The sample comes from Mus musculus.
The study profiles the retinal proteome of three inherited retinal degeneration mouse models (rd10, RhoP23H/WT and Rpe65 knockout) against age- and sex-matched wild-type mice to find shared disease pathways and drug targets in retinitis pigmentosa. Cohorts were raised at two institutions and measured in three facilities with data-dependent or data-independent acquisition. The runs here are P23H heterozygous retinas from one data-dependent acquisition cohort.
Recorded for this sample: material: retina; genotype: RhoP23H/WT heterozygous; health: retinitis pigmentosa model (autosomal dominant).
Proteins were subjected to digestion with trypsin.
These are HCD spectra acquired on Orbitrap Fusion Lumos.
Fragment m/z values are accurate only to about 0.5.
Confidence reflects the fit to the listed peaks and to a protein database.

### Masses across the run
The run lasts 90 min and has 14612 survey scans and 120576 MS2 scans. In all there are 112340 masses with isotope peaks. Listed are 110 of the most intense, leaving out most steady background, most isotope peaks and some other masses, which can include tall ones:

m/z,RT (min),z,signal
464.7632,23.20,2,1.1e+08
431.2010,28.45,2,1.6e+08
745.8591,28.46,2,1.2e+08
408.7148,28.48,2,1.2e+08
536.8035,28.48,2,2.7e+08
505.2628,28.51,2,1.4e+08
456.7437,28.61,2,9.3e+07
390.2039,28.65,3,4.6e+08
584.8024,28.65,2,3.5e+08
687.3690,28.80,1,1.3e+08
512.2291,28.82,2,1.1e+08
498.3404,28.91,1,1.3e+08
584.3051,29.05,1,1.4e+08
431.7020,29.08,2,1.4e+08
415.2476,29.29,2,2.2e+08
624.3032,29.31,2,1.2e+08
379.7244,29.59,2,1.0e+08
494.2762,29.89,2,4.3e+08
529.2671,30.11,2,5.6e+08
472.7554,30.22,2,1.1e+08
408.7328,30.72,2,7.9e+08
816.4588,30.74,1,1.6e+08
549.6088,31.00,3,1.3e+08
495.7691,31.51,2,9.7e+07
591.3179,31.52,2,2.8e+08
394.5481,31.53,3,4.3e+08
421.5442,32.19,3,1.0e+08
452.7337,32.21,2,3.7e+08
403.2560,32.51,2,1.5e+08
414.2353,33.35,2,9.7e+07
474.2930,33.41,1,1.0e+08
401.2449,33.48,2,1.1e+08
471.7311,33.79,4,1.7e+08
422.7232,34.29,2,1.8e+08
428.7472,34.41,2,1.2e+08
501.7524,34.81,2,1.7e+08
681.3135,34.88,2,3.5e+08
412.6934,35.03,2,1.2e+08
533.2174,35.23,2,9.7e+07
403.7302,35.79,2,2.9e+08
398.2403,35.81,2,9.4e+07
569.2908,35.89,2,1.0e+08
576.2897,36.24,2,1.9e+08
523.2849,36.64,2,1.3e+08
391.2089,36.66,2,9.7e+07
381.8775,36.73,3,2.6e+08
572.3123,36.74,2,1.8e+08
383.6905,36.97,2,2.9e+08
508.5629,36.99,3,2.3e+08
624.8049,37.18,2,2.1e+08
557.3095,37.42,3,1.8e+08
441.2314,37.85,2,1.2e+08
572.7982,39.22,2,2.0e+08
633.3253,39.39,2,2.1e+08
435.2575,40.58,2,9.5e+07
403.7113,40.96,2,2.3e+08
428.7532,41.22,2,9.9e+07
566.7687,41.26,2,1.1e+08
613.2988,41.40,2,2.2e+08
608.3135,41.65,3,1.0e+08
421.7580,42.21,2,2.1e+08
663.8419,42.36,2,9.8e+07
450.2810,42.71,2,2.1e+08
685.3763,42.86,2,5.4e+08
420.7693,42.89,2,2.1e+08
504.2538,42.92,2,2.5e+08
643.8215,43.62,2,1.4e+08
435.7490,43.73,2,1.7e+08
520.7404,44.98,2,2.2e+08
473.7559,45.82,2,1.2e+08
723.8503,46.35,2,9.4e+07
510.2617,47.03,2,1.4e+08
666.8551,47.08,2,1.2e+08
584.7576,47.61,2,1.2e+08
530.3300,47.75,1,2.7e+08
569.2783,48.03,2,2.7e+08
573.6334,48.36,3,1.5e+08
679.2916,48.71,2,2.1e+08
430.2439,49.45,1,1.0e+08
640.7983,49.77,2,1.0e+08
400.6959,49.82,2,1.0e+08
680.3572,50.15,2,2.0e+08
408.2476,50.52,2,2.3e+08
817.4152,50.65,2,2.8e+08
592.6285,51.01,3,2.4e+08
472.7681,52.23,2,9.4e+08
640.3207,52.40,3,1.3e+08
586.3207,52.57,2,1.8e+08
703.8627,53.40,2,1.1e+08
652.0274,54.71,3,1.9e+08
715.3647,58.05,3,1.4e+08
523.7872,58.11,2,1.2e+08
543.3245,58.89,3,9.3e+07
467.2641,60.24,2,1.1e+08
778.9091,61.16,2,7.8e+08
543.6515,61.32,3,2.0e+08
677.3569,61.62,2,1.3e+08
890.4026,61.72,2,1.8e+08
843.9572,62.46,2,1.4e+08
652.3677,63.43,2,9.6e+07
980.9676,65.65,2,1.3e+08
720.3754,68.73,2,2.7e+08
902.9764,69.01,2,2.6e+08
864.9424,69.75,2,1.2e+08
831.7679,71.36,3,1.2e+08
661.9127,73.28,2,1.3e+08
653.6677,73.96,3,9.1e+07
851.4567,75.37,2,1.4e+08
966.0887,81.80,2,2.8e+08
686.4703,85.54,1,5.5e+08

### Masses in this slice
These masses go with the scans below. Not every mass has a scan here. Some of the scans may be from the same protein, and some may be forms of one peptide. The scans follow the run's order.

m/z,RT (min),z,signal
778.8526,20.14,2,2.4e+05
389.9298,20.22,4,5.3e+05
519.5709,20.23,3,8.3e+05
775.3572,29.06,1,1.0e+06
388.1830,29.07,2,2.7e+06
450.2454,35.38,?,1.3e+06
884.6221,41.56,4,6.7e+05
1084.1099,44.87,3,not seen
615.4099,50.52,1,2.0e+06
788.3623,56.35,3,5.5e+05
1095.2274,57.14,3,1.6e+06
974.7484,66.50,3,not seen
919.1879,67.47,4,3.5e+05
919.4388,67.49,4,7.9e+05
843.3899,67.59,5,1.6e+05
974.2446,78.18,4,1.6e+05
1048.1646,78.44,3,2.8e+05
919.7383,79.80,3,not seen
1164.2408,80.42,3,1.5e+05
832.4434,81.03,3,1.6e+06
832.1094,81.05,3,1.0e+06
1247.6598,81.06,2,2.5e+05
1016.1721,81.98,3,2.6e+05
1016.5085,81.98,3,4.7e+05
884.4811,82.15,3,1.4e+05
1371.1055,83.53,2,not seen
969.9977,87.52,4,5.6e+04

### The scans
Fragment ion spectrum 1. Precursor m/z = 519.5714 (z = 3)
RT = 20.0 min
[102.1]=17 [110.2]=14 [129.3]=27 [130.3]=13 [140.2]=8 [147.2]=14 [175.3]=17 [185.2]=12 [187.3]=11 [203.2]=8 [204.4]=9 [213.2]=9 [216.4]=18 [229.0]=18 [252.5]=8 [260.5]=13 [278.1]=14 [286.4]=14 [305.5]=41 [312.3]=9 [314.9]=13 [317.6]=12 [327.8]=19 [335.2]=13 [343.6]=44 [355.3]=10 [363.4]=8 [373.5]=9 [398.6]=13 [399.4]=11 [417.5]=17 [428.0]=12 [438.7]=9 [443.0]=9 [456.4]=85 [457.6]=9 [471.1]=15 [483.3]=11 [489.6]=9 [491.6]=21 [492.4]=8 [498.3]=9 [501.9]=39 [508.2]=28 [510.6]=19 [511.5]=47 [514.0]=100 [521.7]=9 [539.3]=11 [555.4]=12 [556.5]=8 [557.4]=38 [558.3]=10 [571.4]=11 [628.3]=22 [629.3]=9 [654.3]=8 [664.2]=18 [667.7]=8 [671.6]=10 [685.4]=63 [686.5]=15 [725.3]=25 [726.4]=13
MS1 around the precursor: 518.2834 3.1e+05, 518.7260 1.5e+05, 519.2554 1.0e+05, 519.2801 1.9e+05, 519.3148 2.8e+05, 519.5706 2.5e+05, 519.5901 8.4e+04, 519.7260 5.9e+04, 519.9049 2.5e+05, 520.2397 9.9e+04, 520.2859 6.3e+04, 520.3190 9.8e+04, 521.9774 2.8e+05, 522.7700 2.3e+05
Ions assigned: 175.3 = y1 +R, 312.3 = y2 +H, 456.4 = y4 +GS, 571.4 = y5 +D, 628.3 = y6 +G, 685.4 = y7 +G, 343.6 = y7 2+, 664.2 = y13 2+, 213.2 = b2-H2O, 557.4 = b5-H2O, 654.3 = b6-H2O, 102.1 = a1, 203.2 = a2, 514.0 = p-H2O 3+, 110.2 = imm H, 558.3 = b5-H2O isotope, 629.3 = y6 isotope, 686.5 = y7 isotope
Hits:
1. ETSKEPAEGGDGSHR (99%)
Source protein: Synaptic vesicle membrane protein VAT-1 homolog-like (Vat1l, Q80TB8)

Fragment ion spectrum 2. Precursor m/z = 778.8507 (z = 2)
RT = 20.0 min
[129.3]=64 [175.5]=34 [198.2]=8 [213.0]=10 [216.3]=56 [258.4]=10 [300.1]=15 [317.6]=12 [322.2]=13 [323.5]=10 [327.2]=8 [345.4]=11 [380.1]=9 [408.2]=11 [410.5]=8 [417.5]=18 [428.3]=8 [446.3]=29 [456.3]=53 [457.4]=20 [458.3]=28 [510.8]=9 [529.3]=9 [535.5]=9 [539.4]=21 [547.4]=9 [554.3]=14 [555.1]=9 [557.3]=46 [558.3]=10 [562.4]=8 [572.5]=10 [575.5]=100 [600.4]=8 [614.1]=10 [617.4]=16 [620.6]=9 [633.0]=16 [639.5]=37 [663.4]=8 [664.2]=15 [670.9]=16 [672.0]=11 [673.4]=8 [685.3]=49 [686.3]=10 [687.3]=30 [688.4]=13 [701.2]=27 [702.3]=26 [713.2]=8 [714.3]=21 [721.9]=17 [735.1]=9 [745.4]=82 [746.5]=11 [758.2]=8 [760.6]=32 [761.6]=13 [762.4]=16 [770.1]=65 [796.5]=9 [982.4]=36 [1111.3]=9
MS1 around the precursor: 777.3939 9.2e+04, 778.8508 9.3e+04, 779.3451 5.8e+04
The same neutral mass as scan 1, in a different charge state and at about the same time. Recurring here: scan 1's y1, y4 and y7.
Ions assigned: 175.5 = y1 +R, 456.3 = y4 +GSH, 685.3 = y7 +GGD, 982.4 = y10 +PAE, 620.6 = y12 2+ +KE, 446.3 = b4, 575.5 = b5 +E, 554.3 = y5-NH3, 796.5 = y8-H2O, 213.0 = b2-H2O, 300.1 = b3-H2O, 428.3 = b4-H2O, 557.3 = b5-H2O, 770.1 = p-H2O 2+, 457.4 = y4 isotope, 686.3 = y7 isotope
Hits:
1. ETSKEPAEGGDGSHR (99%)
Source protein: Synaptic vesicle membrane protein VAT-1 homolog-like (Vat1l, Q80TB8)

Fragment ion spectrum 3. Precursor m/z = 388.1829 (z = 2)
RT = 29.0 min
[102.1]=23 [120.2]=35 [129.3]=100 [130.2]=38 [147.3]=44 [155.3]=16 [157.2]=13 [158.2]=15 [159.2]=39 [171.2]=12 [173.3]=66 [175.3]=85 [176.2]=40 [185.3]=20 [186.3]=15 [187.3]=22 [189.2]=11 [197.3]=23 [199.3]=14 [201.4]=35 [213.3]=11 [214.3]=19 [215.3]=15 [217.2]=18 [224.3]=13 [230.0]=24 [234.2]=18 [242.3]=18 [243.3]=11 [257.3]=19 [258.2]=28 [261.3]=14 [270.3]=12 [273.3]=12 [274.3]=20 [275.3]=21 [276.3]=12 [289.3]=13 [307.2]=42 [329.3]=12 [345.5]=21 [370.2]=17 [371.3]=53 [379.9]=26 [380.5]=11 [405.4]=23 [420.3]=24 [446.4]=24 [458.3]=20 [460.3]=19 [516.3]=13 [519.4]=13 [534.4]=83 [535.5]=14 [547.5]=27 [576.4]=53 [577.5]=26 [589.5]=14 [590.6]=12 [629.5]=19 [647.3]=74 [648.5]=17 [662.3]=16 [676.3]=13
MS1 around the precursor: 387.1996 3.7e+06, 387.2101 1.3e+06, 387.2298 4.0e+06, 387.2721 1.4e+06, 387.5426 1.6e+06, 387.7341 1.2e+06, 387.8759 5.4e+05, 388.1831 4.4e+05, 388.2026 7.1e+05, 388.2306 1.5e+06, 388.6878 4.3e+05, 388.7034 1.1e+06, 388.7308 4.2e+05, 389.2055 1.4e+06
Ions assigned: 147.3 = y1 +K, 405.4 = y3 +EE, 519.4 = y5 +GG, 647.3 = y7 +GA, 129.3 = b2 +GA, 257.3 = b4 +GA, 371.3 = b6 +GG, 158.2 = a3, 648.5 = y7 isotope
Hits:
1. GAGAGGEEK (95%)
Source protein: Forkhead box protein G1 (Foxg1, Q60987)

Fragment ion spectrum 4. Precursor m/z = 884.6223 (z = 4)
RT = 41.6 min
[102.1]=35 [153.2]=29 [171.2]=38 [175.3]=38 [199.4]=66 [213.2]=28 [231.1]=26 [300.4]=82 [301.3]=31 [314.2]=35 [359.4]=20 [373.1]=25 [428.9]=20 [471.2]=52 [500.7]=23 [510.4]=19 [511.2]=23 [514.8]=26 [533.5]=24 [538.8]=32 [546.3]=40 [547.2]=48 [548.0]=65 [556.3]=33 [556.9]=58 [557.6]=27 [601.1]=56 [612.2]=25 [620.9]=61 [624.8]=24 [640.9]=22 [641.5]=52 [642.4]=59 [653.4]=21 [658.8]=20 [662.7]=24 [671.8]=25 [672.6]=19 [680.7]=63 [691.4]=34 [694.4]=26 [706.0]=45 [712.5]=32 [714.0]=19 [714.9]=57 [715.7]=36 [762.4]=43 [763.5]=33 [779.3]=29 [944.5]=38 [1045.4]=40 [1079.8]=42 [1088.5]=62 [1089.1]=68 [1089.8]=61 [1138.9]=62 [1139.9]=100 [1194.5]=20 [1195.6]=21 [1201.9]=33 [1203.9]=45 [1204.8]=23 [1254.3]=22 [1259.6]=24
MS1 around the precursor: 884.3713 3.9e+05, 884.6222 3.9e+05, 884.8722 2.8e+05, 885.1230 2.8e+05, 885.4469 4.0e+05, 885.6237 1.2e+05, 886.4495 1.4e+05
Ions assigned: 175.3 = y1 +R, 546.3 = y4 +NKE, 762.4 = y6 +SE, 601.1 = y10 2+, 1045.4 = y18 2+, 1088.5 = y19 2+ +S, 1138.9 = y20 2+ +T, 1203.9 = y21 2+ +E, 1254.3 = y22 2+ +T, 199.4 = b2 +TP, 300.4 = b3 +T, 510.4 = b5 +PL, 641.5 = b6 +M, 712.5 = b7 +A, 514.8 = b10 2+ +NDS, 694.4 = b7-H2O, 171.2 = a2
Hits:
1. TPTPLMANDSTETSEAGEEEEDHEGDSENKER at M+1 (70%)
2. TPTPLMANDSTETSEAGEEEEDHEGDSEN(+0.98)KER (10%)
Source protein: Synaptic vesicle membrane protein VAT-1 homolog-like (Vat1l, Q80TB8), if the peptide is right

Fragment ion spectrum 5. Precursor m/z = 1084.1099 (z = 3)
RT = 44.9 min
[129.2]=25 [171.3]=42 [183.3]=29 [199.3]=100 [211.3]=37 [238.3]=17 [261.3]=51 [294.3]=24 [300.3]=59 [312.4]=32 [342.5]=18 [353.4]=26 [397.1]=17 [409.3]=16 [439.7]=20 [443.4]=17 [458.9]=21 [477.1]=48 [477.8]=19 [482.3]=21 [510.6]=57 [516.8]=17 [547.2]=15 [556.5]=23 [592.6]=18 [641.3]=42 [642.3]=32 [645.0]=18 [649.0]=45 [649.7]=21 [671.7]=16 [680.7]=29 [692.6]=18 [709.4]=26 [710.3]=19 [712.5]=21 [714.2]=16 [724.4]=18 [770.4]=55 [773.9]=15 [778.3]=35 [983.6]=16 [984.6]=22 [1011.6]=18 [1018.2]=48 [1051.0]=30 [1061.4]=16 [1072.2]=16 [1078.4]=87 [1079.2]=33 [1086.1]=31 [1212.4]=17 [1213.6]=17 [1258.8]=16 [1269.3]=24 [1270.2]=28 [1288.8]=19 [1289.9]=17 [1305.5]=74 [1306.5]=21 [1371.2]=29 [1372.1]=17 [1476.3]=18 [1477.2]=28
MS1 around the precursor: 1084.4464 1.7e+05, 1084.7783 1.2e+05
Ions assigned: 261.3 = y2 +NK, 477.1 = y4 +SE, 649.0 = y6 +GD, 778.3 = y7 +E, 645.0 = y11 2+, 709.4 = y12 2+ +E, 773.9 = y13 2+ +E, 770.4 = y21 3+, 1212.4 = y22 2+ +D, 1270.2 = y23 2+ +N(+0.98), 1305.5 = y24 2+ +A, 1371.2 = y25 2+ +M, 1476.3 = y27 2+ +PL, 984.6 = y27 3+, 1018.2 = y28 3+ +T, 300.3 = b3 +TPT, 397.1 = b4 +P, 510.6 = b5 +L, 641.3 = b6 +M, 712.5 = b7 +A, 129.2 = y1-H2O, 1011.6 = b10-H2O, 171.3 = a2, 482.3 = a5, 199.3 = b2 or b4 2+, 1078.4 = p-H2O 3+
Hits:
1. TPTPLMAN(+0.98)DSTETSEAGEEEEDHEGDSENK (65%)
2. TPTPLMANDSTETSEAGEEEEDHEGDSENK at M+1 (20%)
Source protein: Synaptic vesicle membrane protein VAT-1 homolog-like (Vat1l, Q80TB8)

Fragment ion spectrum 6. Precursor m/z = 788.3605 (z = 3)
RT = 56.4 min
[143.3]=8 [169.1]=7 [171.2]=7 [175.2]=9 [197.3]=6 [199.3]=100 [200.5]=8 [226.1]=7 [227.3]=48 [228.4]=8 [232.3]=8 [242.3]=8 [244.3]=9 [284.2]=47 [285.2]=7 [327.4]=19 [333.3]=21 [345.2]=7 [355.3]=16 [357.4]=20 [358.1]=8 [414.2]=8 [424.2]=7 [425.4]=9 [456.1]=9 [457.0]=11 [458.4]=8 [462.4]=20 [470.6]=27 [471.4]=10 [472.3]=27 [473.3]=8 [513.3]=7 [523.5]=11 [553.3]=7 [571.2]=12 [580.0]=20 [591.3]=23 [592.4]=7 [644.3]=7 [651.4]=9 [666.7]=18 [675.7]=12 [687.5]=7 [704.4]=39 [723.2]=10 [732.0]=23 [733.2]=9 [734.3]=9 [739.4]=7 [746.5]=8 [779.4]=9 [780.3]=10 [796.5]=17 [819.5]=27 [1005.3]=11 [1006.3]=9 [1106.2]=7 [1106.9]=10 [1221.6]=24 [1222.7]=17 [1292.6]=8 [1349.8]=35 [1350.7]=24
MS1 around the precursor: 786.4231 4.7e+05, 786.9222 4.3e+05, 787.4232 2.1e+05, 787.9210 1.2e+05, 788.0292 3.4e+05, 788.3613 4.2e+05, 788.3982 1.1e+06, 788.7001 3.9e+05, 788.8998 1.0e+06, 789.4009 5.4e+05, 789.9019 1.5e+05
Ions assigned: 175.2 = y1 +R, 456.1 = y4 +HGS, 571.2 = y5 +D, 734.3 = y6 +Y, 425.4 = y7 2+ +D, 580.0 = y10 2+ +PVL, 651.4 = b12 2+, 553.3 = y5-H2O
Hits:
1. DSFDDRGPSLNPVLDYDHGSR at M+1 (25%)
2. DSFDDRGPSLN(+0.98)PVLDYDHGSR (5%)
Source protein: Matrin-3 (Matr3, Q8K310), if the peptide is right

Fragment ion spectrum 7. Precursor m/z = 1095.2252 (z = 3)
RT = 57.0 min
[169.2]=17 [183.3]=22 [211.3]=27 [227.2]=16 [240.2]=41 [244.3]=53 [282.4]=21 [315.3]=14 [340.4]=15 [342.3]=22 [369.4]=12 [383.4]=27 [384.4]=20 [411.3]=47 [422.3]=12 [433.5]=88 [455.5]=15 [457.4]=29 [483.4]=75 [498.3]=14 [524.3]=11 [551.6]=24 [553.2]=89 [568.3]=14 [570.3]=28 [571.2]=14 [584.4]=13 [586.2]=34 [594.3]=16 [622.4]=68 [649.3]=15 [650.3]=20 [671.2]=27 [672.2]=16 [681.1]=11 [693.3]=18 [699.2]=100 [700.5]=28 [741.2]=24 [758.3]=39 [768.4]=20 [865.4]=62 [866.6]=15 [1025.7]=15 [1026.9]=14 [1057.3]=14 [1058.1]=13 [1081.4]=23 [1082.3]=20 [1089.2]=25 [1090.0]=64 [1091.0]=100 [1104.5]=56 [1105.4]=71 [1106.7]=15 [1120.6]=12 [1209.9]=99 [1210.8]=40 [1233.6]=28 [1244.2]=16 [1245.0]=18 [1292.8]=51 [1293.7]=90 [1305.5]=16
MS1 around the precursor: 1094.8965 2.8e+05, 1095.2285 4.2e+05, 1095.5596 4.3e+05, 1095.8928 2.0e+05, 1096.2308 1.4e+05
Ions assigned: 244.3 = y2 +PK, 315.3 = y3 +A, 483.4 = y5 +PA, 584.4 = y6 +T, 768.4 = y8 +PS, 865.4 = y9 +P, 433.5 = y9 2+, 1104.5 = y12 +PAA, 1233.6 = y13 +E, 1244.2 = y27 2+, 1292.8 = y28 2+ +P, 1057.3 = y33 3+, 211.3 = b2 +LP, 570.3 = b5 +EDD, 699.2 = b6 +E, 1120.6 = b10, 693.3 = b13 2+ +PPA, 1025.7 = b21 2+, 1090.0 = b22 2+ +E, 1209.9 = b25 2+ +PAA, 671.2 = y7 or a6, 1089.2 = p-H2O 3+, 571.2 = b5 isotope, 866.6 = y9 isotope
Hits:
1. LPEDDEPPARPPAPAGASPLAEPAAPPSTPAAPK at M+1 (90%)
Source protein: Reticulon-4 (Rtn4, Q99P72)

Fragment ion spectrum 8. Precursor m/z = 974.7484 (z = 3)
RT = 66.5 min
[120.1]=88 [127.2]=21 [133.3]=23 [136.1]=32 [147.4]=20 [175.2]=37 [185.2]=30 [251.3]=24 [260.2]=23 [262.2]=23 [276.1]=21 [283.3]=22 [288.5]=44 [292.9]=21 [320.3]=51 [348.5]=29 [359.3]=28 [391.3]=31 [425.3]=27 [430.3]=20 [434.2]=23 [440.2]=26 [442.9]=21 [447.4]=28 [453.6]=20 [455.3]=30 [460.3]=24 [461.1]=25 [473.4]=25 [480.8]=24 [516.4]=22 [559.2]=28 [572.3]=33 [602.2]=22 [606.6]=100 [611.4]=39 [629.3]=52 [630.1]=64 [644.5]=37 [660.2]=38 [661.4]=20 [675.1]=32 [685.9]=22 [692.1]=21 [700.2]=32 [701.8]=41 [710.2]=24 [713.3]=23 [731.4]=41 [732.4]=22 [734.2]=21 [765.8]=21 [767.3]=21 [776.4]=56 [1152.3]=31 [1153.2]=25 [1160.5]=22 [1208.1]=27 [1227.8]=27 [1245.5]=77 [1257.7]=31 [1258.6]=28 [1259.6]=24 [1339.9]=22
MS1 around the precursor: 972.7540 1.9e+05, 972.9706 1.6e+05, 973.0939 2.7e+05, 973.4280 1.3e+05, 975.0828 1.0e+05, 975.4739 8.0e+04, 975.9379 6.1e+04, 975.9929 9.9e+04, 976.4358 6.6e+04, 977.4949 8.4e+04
Ions assigned: 175.2 = y1 +R, 288.5 = y2 +L, 425.3 = y3 +H, 572.3 = y4 +F, 700.2 = y5 +Q, 480.8 = y7 2+ +ME, 1160.5 = y9 +SI, 1257.7 = y10 +P, 629.3 = y10 2+, 767.3 = y12 2+ +DC(+57.02), 1152.3 = y18 2+, 320.3 = b3 +GDF, 434.2 = b4 +N, 602.2 = b6-NH3, 120.1 = imm F, 136.1 = imm Y, 1258.6 = y10 isotope
Hits:
1. GDFNGQM(+15.99)YETTEDC(+57.02)PSIMEQFHLR at M+1 (85%)
Source protein: Gamma-crystallin S (Crygs, O35486)

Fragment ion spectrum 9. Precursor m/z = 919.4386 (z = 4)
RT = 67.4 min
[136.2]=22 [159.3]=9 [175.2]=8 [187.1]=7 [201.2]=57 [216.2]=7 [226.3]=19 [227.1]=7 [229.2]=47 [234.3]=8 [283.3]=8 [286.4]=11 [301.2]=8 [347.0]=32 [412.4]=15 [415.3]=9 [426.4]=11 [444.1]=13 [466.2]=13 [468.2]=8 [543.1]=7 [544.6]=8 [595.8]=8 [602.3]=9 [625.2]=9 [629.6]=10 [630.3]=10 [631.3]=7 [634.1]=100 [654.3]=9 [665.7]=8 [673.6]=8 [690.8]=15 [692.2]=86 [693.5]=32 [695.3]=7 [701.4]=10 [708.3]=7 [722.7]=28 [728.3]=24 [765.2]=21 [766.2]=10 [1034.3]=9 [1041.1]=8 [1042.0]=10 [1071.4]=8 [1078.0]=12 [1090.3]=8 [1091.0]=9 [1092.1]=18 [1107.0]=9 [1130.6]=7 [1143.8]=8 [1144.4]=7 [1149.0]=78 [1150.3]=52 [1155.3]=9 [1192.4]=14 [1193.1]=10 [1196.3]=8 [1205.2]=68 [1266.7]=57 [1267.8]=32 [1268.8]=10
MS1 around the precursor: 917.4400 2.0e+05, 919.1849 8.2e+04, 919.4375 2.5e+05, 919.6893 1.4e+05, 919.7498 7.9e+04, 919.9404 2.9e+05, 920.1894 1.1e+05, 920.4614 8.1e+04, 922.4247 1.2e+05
Ions assigned: 175.2 = y1 +R, 466.2 = y3 +YQ, 692.2 = y5 +PE, 347.0 = y5 2+, 1266.7 = y10, 634.1 = y10 2+, 1034.3 = y17 2+, 1192.4 = y30 3+, 229.2 = b2 +VE, 444.1 = b5 +GGT, 630.3 = b6 +W, 701.4 = b7 +A, 728.3 = b19 3+, 201.2 = a2, 602.3 = a6, 136.2 = imm Y, 159.3 = imm W, 1267.8 = y10 isotope
Hits:
1. VEGGTWAVYERPNFSGHMYILPQGEYPEYQR at M+1 (40%)
2. VEGGTWAVYERPN(+0.98)FSGHMYILPQGEYPEYQR (35%)
Source protein: Gamma-crystallin S (Crygs, O35486), if the peptide is right

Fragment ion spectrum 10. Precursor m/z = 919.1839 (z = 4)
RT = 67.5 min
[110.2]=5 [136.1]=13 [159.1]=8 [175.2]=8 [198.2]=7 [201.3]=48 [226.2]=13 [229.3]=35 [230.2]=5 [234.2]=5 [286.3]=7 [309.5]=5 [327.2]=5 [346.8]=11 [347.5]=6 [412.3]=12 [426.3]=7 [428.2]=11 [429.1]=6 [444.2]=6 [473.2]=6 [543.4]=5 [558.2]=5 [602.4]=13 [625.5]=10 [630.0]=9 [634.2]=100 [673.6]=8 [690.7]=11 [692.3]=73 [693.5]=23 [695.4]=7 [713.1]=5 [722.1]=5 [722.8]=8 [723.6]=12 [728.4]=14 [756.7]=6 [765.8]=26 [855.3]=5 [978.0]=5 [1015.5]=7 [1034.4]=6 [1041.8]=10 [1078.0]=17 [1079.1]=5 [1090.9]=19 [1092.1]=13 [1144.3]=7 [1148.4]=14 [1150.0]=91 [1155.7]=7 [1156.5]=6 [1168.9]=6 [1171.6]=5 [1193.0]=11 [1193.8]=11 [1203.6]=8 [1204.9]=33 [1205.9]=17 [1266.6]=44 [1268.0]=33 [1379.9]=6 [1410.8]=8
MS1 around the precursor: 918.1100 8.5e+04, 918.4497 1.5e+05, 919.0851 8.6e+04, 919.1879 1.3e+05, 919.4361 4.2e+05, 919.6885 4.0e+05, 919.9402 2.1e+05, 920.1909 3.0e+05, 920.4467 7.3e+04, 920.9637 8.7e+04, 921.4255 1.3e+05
Ions assigned: 175.2 = y1 +R, 692.3 = y5, 346.8 = y5 2+, 855.3 = y6 +Y, 428.2 = y6 2+, 1041.8 = y8 +GE, 1266.6 = y10 +PQ, 634.2 = y10 2+, 1379.9 = y11 +L, 1034.4 = y17 2+, 1078.0 = y26 3+, 229.3 = b2 +VE, 444.2 = b5 +GGT, 728.4 = b19 3+, 1148.4 = b20 2+ +I, 765.8 = b20 3+, 1204.9 = b21 2+ +L, 426.3 = b5-H2O, 201.3 = a2, 630.0 = b17 3+ or b6, 110.2 = imm H, 136.1 = imm Y, 159.1 = imm W, 693.5 = y5 isotope
Hits:
1. VEGGTWAVYERPNFSGHMYILPQGEYPEYQR (90%)
Source protein: Gamma-crystallin S (Crygs, O35486)

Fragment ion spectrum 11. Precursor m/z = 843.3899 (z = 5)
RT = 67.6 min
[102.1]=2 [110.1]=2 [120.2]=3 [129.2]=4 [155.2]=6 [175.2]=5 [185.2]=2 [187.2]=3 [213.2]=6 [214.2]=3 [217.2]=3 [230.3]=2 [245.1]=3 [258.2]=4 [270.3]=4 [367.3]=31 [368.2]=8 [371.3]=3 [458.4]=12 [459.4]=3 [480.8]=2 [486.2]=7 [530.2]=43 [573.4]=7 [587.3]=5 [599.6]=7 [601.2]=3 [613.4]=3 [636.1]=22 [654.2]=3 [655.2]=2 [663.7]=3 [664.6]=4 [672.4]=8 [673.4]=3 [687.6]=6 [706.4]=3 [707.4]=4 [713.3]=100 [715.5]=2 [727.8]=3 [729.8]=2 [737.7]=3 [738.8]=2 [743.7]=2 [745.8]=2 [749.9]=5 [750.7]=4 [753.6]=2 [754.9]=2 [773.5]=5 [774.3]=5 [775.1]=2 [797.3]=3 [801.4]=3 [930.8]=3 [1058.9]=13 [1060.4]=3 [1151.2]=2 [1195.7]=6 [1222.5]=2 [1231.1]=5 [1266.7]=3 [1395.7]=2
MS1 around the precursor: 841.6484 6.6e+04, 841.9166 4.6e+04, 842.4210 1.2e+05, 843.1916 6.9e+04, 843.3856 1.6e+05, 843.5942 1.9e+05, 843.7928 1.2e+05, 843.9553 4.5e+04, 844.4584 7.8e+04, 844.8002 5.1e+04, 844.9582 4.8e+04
Ions assigned: 175.2 = y1 +R, 458.4 = y4 +GLL, 573.4 = y5 +D, 672.4 = y6 +V, 801.4 = y7 +E, 1058.9 = y9 +PC(+57.02), 530.2 = y9 2+, 636.1 = y11 2+ +PD, 713.3 = y13 2+ +PG, 371.3 = b3 +RVD, 599.6 = b5 +ID, 1195.7 = b20 2+, 1231.1 = b21 2+ +A, 1266.7 = b22 2+ +A, 270.3 = y2-H2O, 110.1 = imm H, 120.2 = imm F, 459.4 = y4 isotope, 673.4 = y6 isotope
Hits:
1. RVDIDEFDEN(+0.98)KFVDEHEEAAAAAGEPGPDPC(+57.02)EVDGLLR (35%)
2. RVDIDEFDENKFVDEHEEAAAAAGEPGPDPC(+57.02)EVDGLLR at M+1 (35%)
Source protein: Actin-related protein 2/3 complex subunit 5-like protein (Arpc5l, Q9D898), if the peptide is right

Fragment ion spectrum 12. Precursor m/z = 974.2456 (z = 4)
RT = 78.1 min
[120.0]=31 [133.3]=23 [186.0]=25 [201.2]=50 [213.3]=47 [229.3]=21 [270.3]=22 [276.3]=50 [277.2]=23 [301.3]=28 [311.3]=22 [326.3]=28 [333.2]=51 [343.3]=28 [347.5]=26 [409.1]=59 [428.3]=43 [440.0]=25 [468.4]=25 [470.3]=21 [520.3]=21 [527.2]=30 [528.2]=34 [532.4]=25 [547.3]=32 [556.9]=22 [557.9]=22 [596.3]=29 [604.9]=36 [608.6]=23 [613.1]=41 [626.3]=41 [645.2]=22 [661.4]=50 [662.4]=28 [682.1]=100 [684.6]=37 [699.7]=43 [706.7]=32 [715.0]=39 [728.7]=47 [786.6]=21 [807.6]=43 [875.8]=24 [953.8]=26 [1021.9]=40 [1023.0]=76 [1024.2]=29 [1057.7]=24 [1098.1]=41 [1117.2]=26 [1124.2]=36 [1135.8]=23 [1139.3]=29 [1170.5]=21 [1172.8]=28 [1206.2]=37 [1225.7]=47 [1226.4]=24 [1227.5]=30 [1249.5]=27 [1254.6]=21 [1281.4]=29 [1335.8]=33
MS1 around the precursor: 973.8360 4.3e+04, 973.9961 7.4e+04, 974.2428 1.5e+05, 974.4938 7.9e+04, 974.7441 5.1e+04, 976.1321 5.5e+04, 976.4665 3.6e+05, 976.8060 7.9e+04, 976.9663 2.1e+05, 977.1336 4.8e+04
Ions assigned: 333.2 = y3 +EGK, 547.3 = y5 +TL, 661.4 = y6 +N, 520.3 = y9 2+ +QHL, 1021.9 = y18 2+, 682.1 = y18 3+, 1057.7 = y19 2+ +A, 428.3 = b4, 527.2 = b5 +V, 556.9 = b11 2+, 1225.7 = b12 +I, 662.4 = y6 isotope
Hits:
1. VAEQVGIDKGDIPDLTQAPSSLM(+15.99)ETLEQHLNTLEGK at M+1 (85%)
Source protein: Clathrin coat assembly protein AP180 (Snap91, Q61548)

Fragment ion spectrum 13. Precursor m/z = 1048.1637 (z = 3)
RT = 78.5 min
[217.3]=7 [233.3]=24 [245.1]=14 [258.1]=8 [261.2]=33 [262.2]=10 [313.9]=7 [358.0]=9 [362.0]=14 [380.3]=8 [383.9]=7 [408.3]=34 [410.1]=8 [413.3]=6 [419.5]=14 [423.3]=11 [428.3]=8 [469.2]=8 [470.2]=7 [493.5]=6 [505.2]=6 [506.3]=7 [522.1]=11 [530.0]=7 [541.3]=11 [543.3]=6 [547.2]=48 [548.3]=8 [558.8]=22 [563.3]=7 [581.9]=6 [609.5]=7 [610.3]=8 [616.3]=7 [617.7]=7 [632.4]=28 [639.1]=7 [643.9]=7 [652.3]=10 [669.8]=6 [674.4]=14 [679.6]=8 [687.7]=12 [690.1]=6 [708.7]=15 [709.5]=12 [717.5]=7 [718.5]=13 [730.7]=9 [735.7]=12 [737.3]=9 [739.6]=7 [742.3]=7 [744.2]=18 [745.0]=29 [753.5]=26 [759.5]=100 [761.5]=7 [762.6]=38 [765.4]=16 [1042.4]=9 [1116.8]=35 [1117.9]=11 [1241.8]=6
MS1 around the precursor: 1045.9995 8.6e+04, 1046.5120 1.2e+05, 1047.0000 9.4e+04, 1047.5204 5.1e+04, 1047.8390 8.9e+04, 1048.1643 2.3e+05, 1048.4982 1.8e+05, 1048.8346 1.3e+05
Ions assigned: 419.5 = y3 +PFR, 547.2 = y4 +Q, 759.5 = y6 +PD, 380.3 = y6 2+, 1116.8 = y9 +PFI, 558.8 = y9 2+, 762.6 = y12 2+ +PYF, 362.0 = b3 +NSC(+57.02), 610.3 = b11 2+, 674.4 = b12 2+ +Q, 753.5 = b14 2+ +SA, 548.3 = y4 isotope, 1117.9 = y9 isotope
Hits:
1. NSC(+57.02)ISGERGEEQSAIPYFPFIPDQPFR at M+1 (85%)
Source protein: Galectin-related protein (Lgalsl, Q8VED9)

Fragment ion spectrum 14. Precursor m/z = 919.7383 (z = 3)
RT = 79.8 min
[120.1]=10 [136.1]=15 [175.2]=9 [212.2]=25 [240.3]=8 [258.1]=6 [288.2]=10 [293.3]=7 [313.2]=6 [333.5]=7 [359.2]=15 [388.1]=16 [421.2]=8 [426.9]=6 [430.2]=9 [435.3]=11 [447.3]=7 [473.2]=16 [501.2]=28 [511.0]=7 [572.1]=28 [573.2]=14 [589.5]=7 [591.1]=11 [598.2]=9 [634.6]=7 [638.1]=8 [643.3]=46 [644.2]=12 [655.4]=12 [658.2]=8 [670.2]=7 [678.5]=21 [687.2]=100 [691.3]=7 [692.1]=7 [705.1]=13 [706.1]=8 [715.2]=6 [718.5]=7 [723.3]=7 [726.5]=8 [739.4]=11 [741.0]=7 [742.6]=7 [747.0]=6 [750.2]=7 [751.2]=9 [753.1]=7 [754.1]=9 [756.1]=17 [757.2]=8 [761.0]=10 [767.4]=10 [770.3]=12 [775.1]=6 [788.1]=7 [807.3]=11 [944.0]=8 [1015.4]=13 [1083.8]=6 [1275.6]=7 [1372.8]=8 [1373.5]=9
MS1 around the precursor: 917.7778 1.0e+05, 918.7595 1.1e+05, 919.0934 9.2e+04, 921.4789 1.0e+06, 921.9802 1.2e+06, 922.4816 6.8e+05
Ions assigned: 175.2 = y1 +R, 288.2 = y2 +L, 435.3 = y3 +F, 598.2 = y4 +Y, 726.5 = y5 +Q, 1275.6 = y10, 1372.8 = y11 +P, 751.2 = y12 2+ +Q, 359.2 = b4, 705.1 = b6 +C(+57.02)W, 501.2 = b5-H2O, 687.2 = y11 2+ or b6-H2O, 120.1 = imm F, 136.1 = imm Y
Hits:
1. VDSGC(+57.02)WM(+15.99)LYEQPNFAGC(+57.02)QYFLR (90%)
Source protein: Gamma-crystallin F (Crygf, Q9CXV3) (or a close relative)

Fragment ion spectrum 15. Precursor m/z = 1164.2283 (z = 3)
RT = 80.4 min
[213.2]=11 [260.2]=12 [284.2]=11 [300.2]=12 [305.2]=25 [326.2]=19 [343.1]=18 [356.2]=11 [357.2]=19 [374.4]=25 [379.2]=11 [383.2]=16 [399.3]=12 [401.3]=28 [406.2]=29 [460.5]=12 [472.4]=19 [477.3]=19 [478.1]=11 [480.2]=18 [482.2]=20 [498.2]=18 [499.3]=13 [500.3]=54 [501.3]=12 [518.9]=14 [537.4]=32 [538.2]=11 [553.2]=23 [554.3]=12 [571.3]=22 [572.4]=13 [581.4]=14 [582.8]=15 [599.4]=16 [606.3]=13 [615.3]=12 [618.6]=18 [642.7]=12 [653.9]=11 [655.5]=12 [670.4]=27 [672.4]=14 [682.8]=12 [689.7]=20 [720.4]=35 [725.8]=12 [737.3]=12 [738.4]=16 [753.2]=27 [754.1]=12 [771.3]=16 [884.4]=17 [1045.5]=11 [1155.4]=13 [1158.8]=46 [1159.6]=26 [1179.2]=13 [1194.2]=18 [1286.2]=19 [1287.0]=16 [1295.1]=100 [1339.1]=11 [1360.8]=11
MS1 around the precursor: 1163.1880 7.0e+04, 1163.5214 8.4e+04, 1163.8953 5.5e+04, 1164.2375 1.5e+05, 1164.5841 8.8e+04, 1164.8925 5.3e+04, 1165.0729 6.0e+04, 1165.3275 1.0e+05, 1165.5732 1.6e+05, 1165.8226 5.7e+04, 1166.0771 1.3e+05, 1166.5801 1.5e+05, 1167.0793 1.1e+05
Ions assigned: 305.2 = y3 +GTK, 406.2 = y4 +T, 477.3 = y5 +A, 606.3 = y6 +E, 720.4 = y7 +N, 401.3 = b4, 500.3 = b5 +V, 599.4 = b6 +V, 670.4 = b7 +A, 383.2 = b4-H2O, 581.4 = b6-H2O, 482.2 = b5-H2O or y9 2+, 501.3 = b5 isotope
Hits:
1. VTEAVVATMPEGLTPDLVQEAC(+57.02)ESELNEATGTK at M+1 (55%)
2. VTEAVVATMPEGLTPDLVQ(+0.98)EAC(+57.02)ESELNEATGTK (10%)
Source protein: Reticulon-4 (Rtn4, Q99P72), if the peptide is right

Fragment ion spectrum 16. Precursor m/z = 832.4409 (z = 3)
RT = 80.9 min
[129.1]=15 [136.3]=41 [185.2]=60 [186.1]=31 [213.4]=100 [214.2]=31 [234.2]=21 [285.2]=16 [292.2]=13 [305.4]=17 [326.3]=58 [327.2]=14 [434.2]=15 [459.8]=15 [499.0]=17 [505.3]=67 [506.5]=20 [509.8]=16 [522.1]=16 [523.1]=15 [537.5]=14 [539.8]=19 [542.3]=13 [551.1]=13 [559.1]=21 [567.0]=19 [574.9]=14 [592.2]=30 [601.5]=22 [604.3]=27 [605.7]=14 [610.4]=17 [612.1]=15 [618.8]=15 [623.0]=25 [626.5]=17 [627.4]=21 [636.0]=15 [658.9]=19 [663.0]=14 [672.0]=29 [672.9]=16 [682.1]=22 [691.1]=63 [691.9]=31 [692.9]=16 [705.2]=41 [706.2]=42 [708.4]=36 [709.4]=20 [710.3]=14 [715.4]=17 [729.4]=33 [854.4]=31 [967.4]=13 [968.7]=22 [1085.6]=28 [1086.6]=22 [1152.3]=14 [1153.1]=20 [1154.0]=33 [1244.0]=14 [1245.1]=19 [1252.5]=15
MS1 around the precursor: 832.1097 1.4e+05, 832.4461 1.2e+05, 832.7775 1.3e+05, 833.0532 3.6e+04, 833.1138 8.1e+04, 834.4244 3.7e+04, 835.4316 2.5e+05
Ions assigned: 234.2 = y2 +SK, 434.2 = y4 +EA, 505.3 = y5 +A, 604.3 = y6 +V, 854.4 = y8 +YS, 967.4 = y9 +L, 626.5 = y12 2+ +VGQ, 213.4 = b2 +VI, 326.3 = b3 +L, 708.4 = b7, 672.0 = b12 2+, 129.1 = y1-H2O, 663.0 = b12-H2O 2+, 185.2 = a2, 305.4 = y3 or b6 2+, 136.3 = imm Y, 506.5 = y5 isotope, 709.4 = b7 isotope
Hits:
1. VILPVSVDEYQVGQLYSVAEASK at M+1 (55%)
2. VILPVSVDEYQVGQ(+0.98)LYSVAEASK (15%)
3. VILPVSVDEYQ(+0.98)VGQLYSVAEASK (10%)
Source protein: Phosphatidylinositol transfer protein alpha isoform (Pitpna, P53810), if the peptide is right

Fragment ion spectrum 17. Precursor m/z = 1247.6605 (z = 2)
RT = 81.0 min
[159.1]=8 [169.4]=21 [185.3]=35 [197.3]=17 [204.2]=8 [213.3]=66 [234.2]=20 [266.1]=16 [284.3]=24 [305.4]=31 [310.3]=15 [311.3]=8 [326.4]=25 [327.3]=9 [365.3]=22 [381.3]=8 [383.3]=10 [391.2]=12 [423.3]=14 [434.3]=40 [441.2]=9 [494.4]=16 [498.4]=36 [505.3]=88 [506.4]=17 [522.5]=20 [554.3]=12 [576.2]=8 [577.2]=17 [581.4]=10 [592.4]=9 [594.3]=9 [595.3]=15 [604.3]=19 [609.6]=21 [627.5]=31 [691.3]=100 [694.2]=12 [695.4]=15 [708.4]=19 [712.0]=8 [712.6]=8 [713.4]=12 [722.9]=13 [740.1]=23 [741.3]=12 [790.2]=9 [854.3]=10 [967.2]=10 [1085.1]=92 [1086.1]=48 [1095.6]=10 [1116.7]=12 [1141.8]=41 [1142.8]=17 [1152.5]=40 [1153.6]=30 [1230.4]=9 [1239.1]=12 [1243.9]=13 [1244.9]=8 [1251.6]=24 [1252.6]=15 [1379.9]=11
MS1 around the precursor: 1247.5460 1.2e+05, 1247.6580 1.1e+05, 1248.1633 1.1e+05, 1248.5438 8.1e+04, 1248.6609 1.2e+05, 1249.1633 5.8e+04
Ions assigned: 234.2 = y2 +SK, 305.4 = y3 +A, 434.3 = y4 +E, 505.3 = y5 +A, 604.3 = y6 +V, 691.3 = y7 +S, 854.3 = y8 +Y, 1095.6 = y10 +QL, 1152.5 = y11 +G, 577.2 = y11 2+, 1251.6 = y12 +V, 1379.9 = y13 +Q, 1085.1 = y20 2+, 1141.8 = y21 2+ +L, 213.3 = b2 +VI, 326.4 = b3 +L, 423.3 = b4 +P, 522.5 = b5 +V, 609.6 = b6 +S, 708.4 = b7 +V, 1243.9 = b11, 185.3 = a2, 494.4 = a5, 581.4 = a6, 506.4 = y5 isotope, 1153.6 = y11 isotope, 1244.9 = b11 isotope, 1252.6 = y12 isotope
Hits:
1. VILPVSVDEYQVGQLYSVAEASK (99%)
Source protein: Phosphatidylinositol transfer protein alpha isoform (Pitpna, P53810)

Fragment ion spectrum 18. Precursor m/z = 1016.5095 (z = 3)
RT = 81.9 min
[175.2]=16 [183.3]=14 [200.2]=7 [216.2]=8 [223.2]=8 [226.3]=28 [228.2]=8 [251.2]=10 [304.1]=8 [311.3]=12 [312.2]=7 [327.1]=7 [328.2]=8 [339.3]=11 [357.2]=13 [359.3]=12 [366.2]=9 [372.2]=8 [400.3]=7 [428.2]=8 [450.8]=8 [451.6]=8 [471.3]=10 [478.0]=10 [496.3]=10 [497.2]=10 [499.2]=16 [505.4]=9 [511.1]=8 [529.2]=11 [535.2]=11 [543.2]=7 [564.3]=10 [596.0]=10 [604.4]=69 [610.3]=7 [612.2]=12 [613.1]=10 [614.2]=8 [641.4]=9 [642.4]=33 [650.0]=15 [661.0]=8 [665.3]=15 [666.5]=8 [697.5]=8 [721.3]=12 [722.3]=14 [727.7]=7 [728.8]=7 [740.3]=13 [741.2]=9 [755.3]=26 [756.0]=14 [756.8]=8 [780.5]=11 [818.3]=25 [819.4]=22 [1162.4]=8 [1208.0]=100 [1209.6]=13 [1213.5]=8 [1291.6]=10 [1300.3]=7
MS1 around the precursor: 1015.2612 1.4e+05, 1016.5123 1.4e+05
Ions assigned: 175.2 = y1 +R, 304.1 = y2 +E, 226.3 = y3 2+ +F, 564.3 = y4 +L, 665.3 = y5 +T, 780.5 = y6 +D, 1208.0 = y10, 604.4 = y10 2+, 661.0 = y11 2+ +I, 251.2 = b2 +HL, 366.2 = b3 +D, 529.2 = b4 +Y, 642.4 = b5 +L, 478.0 = b8 2+ +IQA, 650.0 = b11 2+ +TNE, 223.2 = a2, 666.5 = y5 isotope
Hits:
1. HLDYLIQATNETNVNIPQMADTLFER at M+1 (80%)
Source protein: Clathrin coat assembly protein AP180 (Snap91, Q61548), if the peptide is right

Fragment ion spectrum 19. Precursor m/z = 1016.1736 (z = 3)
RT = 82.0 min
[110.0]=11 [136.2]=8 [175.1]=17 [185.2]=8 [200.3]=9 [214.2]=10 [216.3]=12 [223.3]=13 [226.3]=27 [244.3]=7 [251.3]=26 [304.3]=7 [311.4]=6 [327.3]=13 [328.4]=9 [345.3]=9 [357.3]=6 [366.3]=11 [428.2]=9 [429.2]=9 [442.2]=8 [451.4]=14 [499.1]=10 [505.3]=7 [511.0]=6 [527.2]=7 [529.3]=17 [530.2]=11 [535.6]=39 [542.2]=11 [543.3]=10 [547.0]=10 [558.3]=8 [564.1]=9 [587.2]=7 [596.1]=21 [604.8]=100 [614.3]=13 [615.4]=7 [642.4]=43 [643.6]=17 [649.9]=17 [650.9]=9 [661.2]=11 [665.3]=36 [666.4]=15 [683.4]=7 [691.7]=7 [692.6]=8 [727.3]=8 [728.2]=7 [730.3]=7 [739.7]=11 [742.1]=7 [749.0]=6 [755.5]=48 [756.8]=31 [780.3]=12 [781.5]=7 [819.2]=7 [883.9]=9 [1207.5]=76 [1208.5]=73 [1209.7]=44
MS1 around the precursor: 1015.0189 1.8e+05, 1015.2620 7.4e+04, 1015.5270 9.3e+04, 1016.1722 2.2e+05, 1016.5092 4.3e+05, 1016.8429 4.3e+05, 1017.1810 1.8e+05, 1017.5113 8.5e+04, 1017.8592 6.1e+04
Ions assigned: 175.1 = y1 +R, 304.3 = y2 +E, 451.4 = y3 +F, 226.3 = y3 2+, 564.1 = y4 +L, 665.3 = y5 +T, 780.3 = y6 +D, 1207.5 = y10, 604.8 = y10 2+, 661.2 = y11 2+ +I, 251.3 = b2 +HL, 366.3 = b3 +D, 529.3 = b4 +Y, 642.4 = b5 +L, 755.5 = b6 +I, 442.2 = b7 2+ +Q, 649.9 = b11 2+, 223.3 = a2, 110.0 = imm H, 136.2 = imm Y, 666.4 = y5 isotope, 781.5 = y6 isotope, 1208.5 = y10 isotope
Hits:
1. HLDYLIQATNETNVNIPQMADTLFER (99%)
Source protein: Clathrin coat assembly protein AP180 (Snap91, Q61548)

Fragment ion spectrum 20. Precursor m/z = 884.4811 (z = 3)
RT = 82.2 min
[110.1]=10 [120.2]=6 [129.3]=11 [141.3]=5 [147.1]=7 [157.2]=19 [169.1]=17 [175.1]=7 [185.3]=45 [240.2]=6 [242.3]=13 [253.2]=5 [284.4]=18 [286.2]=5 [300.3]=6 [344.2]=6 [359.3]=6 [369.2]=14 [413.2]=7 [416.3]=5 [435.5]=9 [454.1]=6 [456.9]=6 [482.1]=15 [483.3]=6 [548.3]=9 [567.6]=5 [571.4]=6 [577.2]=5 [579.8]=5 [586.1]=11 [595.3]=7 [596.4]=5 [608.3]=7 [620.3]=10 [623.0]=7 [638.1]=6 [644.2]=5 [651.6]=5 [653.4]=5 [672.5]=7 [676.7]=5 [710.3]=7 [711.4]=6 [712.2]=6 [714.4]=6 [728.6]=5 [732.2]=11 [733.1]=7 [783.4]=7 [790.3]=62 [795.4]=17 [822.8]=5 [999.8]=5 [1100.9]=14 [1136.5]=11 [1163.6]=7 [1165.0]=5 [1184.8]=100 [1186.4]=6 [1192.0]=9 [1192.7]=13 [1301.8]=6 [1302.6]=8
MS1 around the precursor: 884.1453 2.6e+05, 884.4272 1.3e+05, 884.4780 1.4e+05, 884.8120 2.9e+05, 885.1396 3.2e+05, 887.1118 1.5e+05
Ions assigned: 175.1 = y1 +R, 416.3 = y3 +LQ, 672.5 = y5 +QQ, 1301.8 = y10, 185.3 = b2 +AL, 284.4 = b3 +V, 286.2 = y2-NH3, 157.2 = a2 or y1-H2O, 110.1 = imm H
Hits:
1. ALVPAAELLDSGVISHELYQQLQR at M+1 (25%)
2. ALVPAAELLDSGVISHELYQQ(+0.98)LQR (10%)
3. ALVPAAELLDSGVISHELYQ(+0.98)QLQR (10%)
Source protein: Plectin (Plec, Q9QXS1), if the peptide is right

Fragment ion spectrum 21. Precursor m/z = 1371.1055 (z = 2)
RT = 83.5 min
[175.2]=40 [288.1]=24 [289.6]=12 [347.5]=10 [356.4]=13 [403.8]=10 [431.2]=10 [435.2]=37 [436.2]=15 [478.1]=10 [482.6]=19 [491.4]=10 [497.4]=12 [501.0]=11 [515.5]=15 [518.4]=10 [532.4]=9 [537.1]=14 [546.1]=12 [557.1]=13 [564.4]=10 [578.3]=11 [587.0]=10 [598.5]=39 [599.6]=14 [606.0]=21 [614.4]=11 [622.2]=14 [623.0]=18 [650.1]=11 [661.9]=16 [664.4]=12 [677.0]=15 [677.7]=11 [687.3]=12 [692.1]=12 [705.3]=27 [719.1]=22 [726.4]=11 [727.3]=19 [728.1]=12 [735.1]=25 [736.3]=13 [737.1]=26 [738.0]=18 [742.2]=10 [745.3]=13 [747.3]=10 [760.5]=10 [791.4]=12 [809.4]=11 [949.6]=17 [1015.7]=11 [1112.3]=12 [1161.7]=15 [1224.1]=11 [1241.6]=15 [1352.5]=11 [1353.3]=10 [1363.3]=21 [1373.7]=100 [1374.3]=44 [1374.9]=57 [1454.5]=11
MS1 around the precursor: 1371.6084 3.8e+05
Compared with scan 14, this peptide measures about 16.00 Da lighter. Recurring here: scan 14's b6, y1, y3, y4 and y5.
Ions assigned: 175.2 = y1 +R, 435.2 = y3 +FL, 598.5 = y4 +Y, 726.4 = y5 +Q, 1161.7 = y9, 1112.3 = y17 2+, 705.3 = b6, 1241.6 = b10, 491.4 = a5, 687.3 = b6-H2O or y11 2+, 599.6 = y4 isotope
Hits:
1. VDSGC(+57.02)WMLYEQPNFAGC(+57.02)QYFLR (99%)
Source protein: Gamma-crystallin F (Crygf, Q9CXV3) (or a close relative)

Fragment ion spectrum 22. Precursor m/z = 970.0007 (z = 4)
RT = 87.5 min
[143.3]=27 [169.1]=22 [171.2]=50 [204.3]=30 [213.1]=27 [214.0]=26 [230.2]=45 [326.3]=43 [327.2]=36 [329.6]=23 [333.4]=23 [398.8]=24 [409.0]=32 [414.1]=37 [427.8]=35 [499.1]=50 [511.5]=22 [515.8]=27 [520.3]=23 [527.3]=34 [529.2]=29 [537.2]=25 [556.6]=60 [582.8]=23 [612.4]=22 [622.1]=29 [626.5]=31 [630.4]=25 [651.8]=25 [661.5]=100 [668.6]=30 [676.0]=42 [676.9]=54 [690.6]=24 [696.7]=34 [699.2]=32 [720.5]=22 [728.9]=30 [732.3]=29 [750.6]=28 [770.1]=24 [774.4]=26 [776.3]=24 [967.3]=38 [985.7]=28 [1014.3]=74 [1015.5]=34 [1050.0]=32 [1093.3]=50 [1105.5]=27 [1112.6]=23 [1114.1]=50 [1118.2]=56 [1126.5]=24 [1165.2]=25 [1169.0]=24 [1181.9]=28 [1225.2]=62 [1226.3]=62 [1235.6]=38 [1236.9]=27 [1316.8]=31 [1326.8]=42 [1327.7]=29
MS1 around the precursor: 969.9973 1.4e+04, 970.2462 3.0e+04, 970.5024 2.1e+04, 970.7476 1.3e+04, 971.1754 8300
Ions assigned: 204.3 = y2 +GK, 333.4 = y3 +E, 661.5 = y6 +NTL, 774.4 = y7 +L, 520.3 = y9 2+ +QH, 1014.3 = y18 2+, 1326.8 = y24 2+, 171.2 = b2 +VA, 527.3 = b5 +EQV, 1112.6 = b11, 1118.2 = b22 2+, 143.3 = a2
Hits:
1. VAEQVGIDKGDIPDLTQAPSSLMETLEQHLNTLEGK (90%)
Source protein: Clathrin coat assembly protein AP180 (Snap91, Q61548)

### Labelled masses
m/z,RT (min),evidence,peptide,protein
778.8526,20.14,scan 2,ETSKEPAEGGDGSHR,Vat1l
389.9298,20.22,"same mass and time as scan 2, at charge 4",ETSKEPAEGGDGSHR,Vat1l
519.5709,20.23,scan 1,ETSKEPAEGGDGSHR,Vat1l
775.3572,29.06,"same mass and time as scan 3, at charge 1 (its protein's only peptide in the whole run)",GAGAGGEEK,Foxg1 (rests on one peptide)
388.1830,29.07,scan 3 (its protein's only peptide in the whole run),GAGAGGEEK,Foxg1 (rests on one peptide)
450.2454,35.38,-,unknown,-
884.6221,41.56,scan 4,TPTPLMANDSTETSEAGEEEEDHEGDSENKER at M+1 (uncertain),"Vat1l, if the peptide is right"
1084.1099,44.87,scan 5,TPTPLMAN(+0.98)DSTETSEAGEEEEDHEGDSENK (modification uncertain),Vat1l
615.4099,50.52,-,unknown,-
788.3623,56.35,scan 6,DSFDDRGPSLNPVLDYDHGSR at M+1 (only a guess),"Matr3, if the peptide is right"
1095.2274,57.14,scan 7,LPEDDEPPARPPAPAGASPLAEPAAPPSTPAAPK at M+1,Rtn4
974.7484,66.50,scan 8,GDFNGQM(+15.99)YETTEDC(+57.02)PSIMEQFHLR at M+1,Crygs
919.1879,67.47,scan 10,VEGGTWAVYERPNFSGHMYILPQGEYPEYQR,Crygs
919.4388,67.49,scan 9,VEGGTWAVYERPNFSGHMYILPQGEYPEYQR at M+1 (only a guess),"Crygs, if the peptide is right"
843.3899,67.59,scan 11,RVDIDEFDEN(+0.98)KFVDEHEEAAAAAGEPGPDPC(+57.02)EVDGLLR (only a guess),"Arpc5l, if the peptide is right"
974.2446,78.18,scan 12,VAEQVGIDKGDIPDLTQAPSSLM(+15.99)ETLEQHLNTLEGK at M+1,Snap91
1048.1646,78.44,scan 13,NSC(+57.02)ISGERGEEQSAIPYFPFIPDQPFR at M+1,Lgalsl
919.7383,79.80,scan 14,VDSGC(+57.02)WM(+15.99)LYEQPNFAGC(+57.02)QYFLR,Crygf (or a close relative)
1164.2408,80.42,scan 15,VTEAVVATMPEGLTPDLVQEAC(+57.02)ESELNEATGTK at M+1 (uncertain),"Rtn4, if the peptide is right"
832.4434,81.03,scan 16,VILPVSVDEYQVGQLYSVAEASK at M+1 (uncertain),"Pitpna, if the peptide is right"
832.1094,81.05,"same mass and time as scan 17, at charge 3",VILPVSVDEYQVGQLYSVAEASK,Pitpna
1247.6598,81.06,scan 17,VILPVSVDEYQVGQLYSVAEASK,Pitpna
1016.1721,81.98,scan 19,HLDYLIQATNETNVNIPQMADTLFER,Snap91
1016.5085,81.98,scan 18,HLDYLIQATNETNVNIPQMADTLFER at M+1 (uncertain),"Snap91, if the peptide is right"
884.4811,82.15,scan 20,ALVPAAELLDSGVISHELYQQLQR at M+1 (only a guess),"Plec, if the peptide is right"
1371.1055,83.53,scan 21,VDSGC(+57.02)WMLYEQPNFAGC(+57.02)QYFLR,Crygf (or a close relative)
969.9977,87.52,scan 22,VAEQVGIDKGDIPDLTQAPSSLMETLEQHLNTLEGK,Snap91

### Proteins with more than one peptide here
- Scans 1, 2 and 5: 2 peptides of Synaptic vesicle membrane protein VAT-1 homolog-like (Vat1l, Q80TB8). These scans cover residues 19-33 and 381-410 of its 417 residues. Scan 4 may belong here too.
- Scans 8 and 10: 2 peptides of Gamma-crystallin S (Crygs, O35486). These scans cover residues 42-72 and 102-125 of its 178 residues. Scan 9 may belong here too.
- Scans 12, 19 and 22: 2 peptides of Clathrin coat assembly protein AP180 (Snap91, Q61548). These scans cover residues 41-66 and 253-288 of its 901 residues. Scan 18 may belong here too.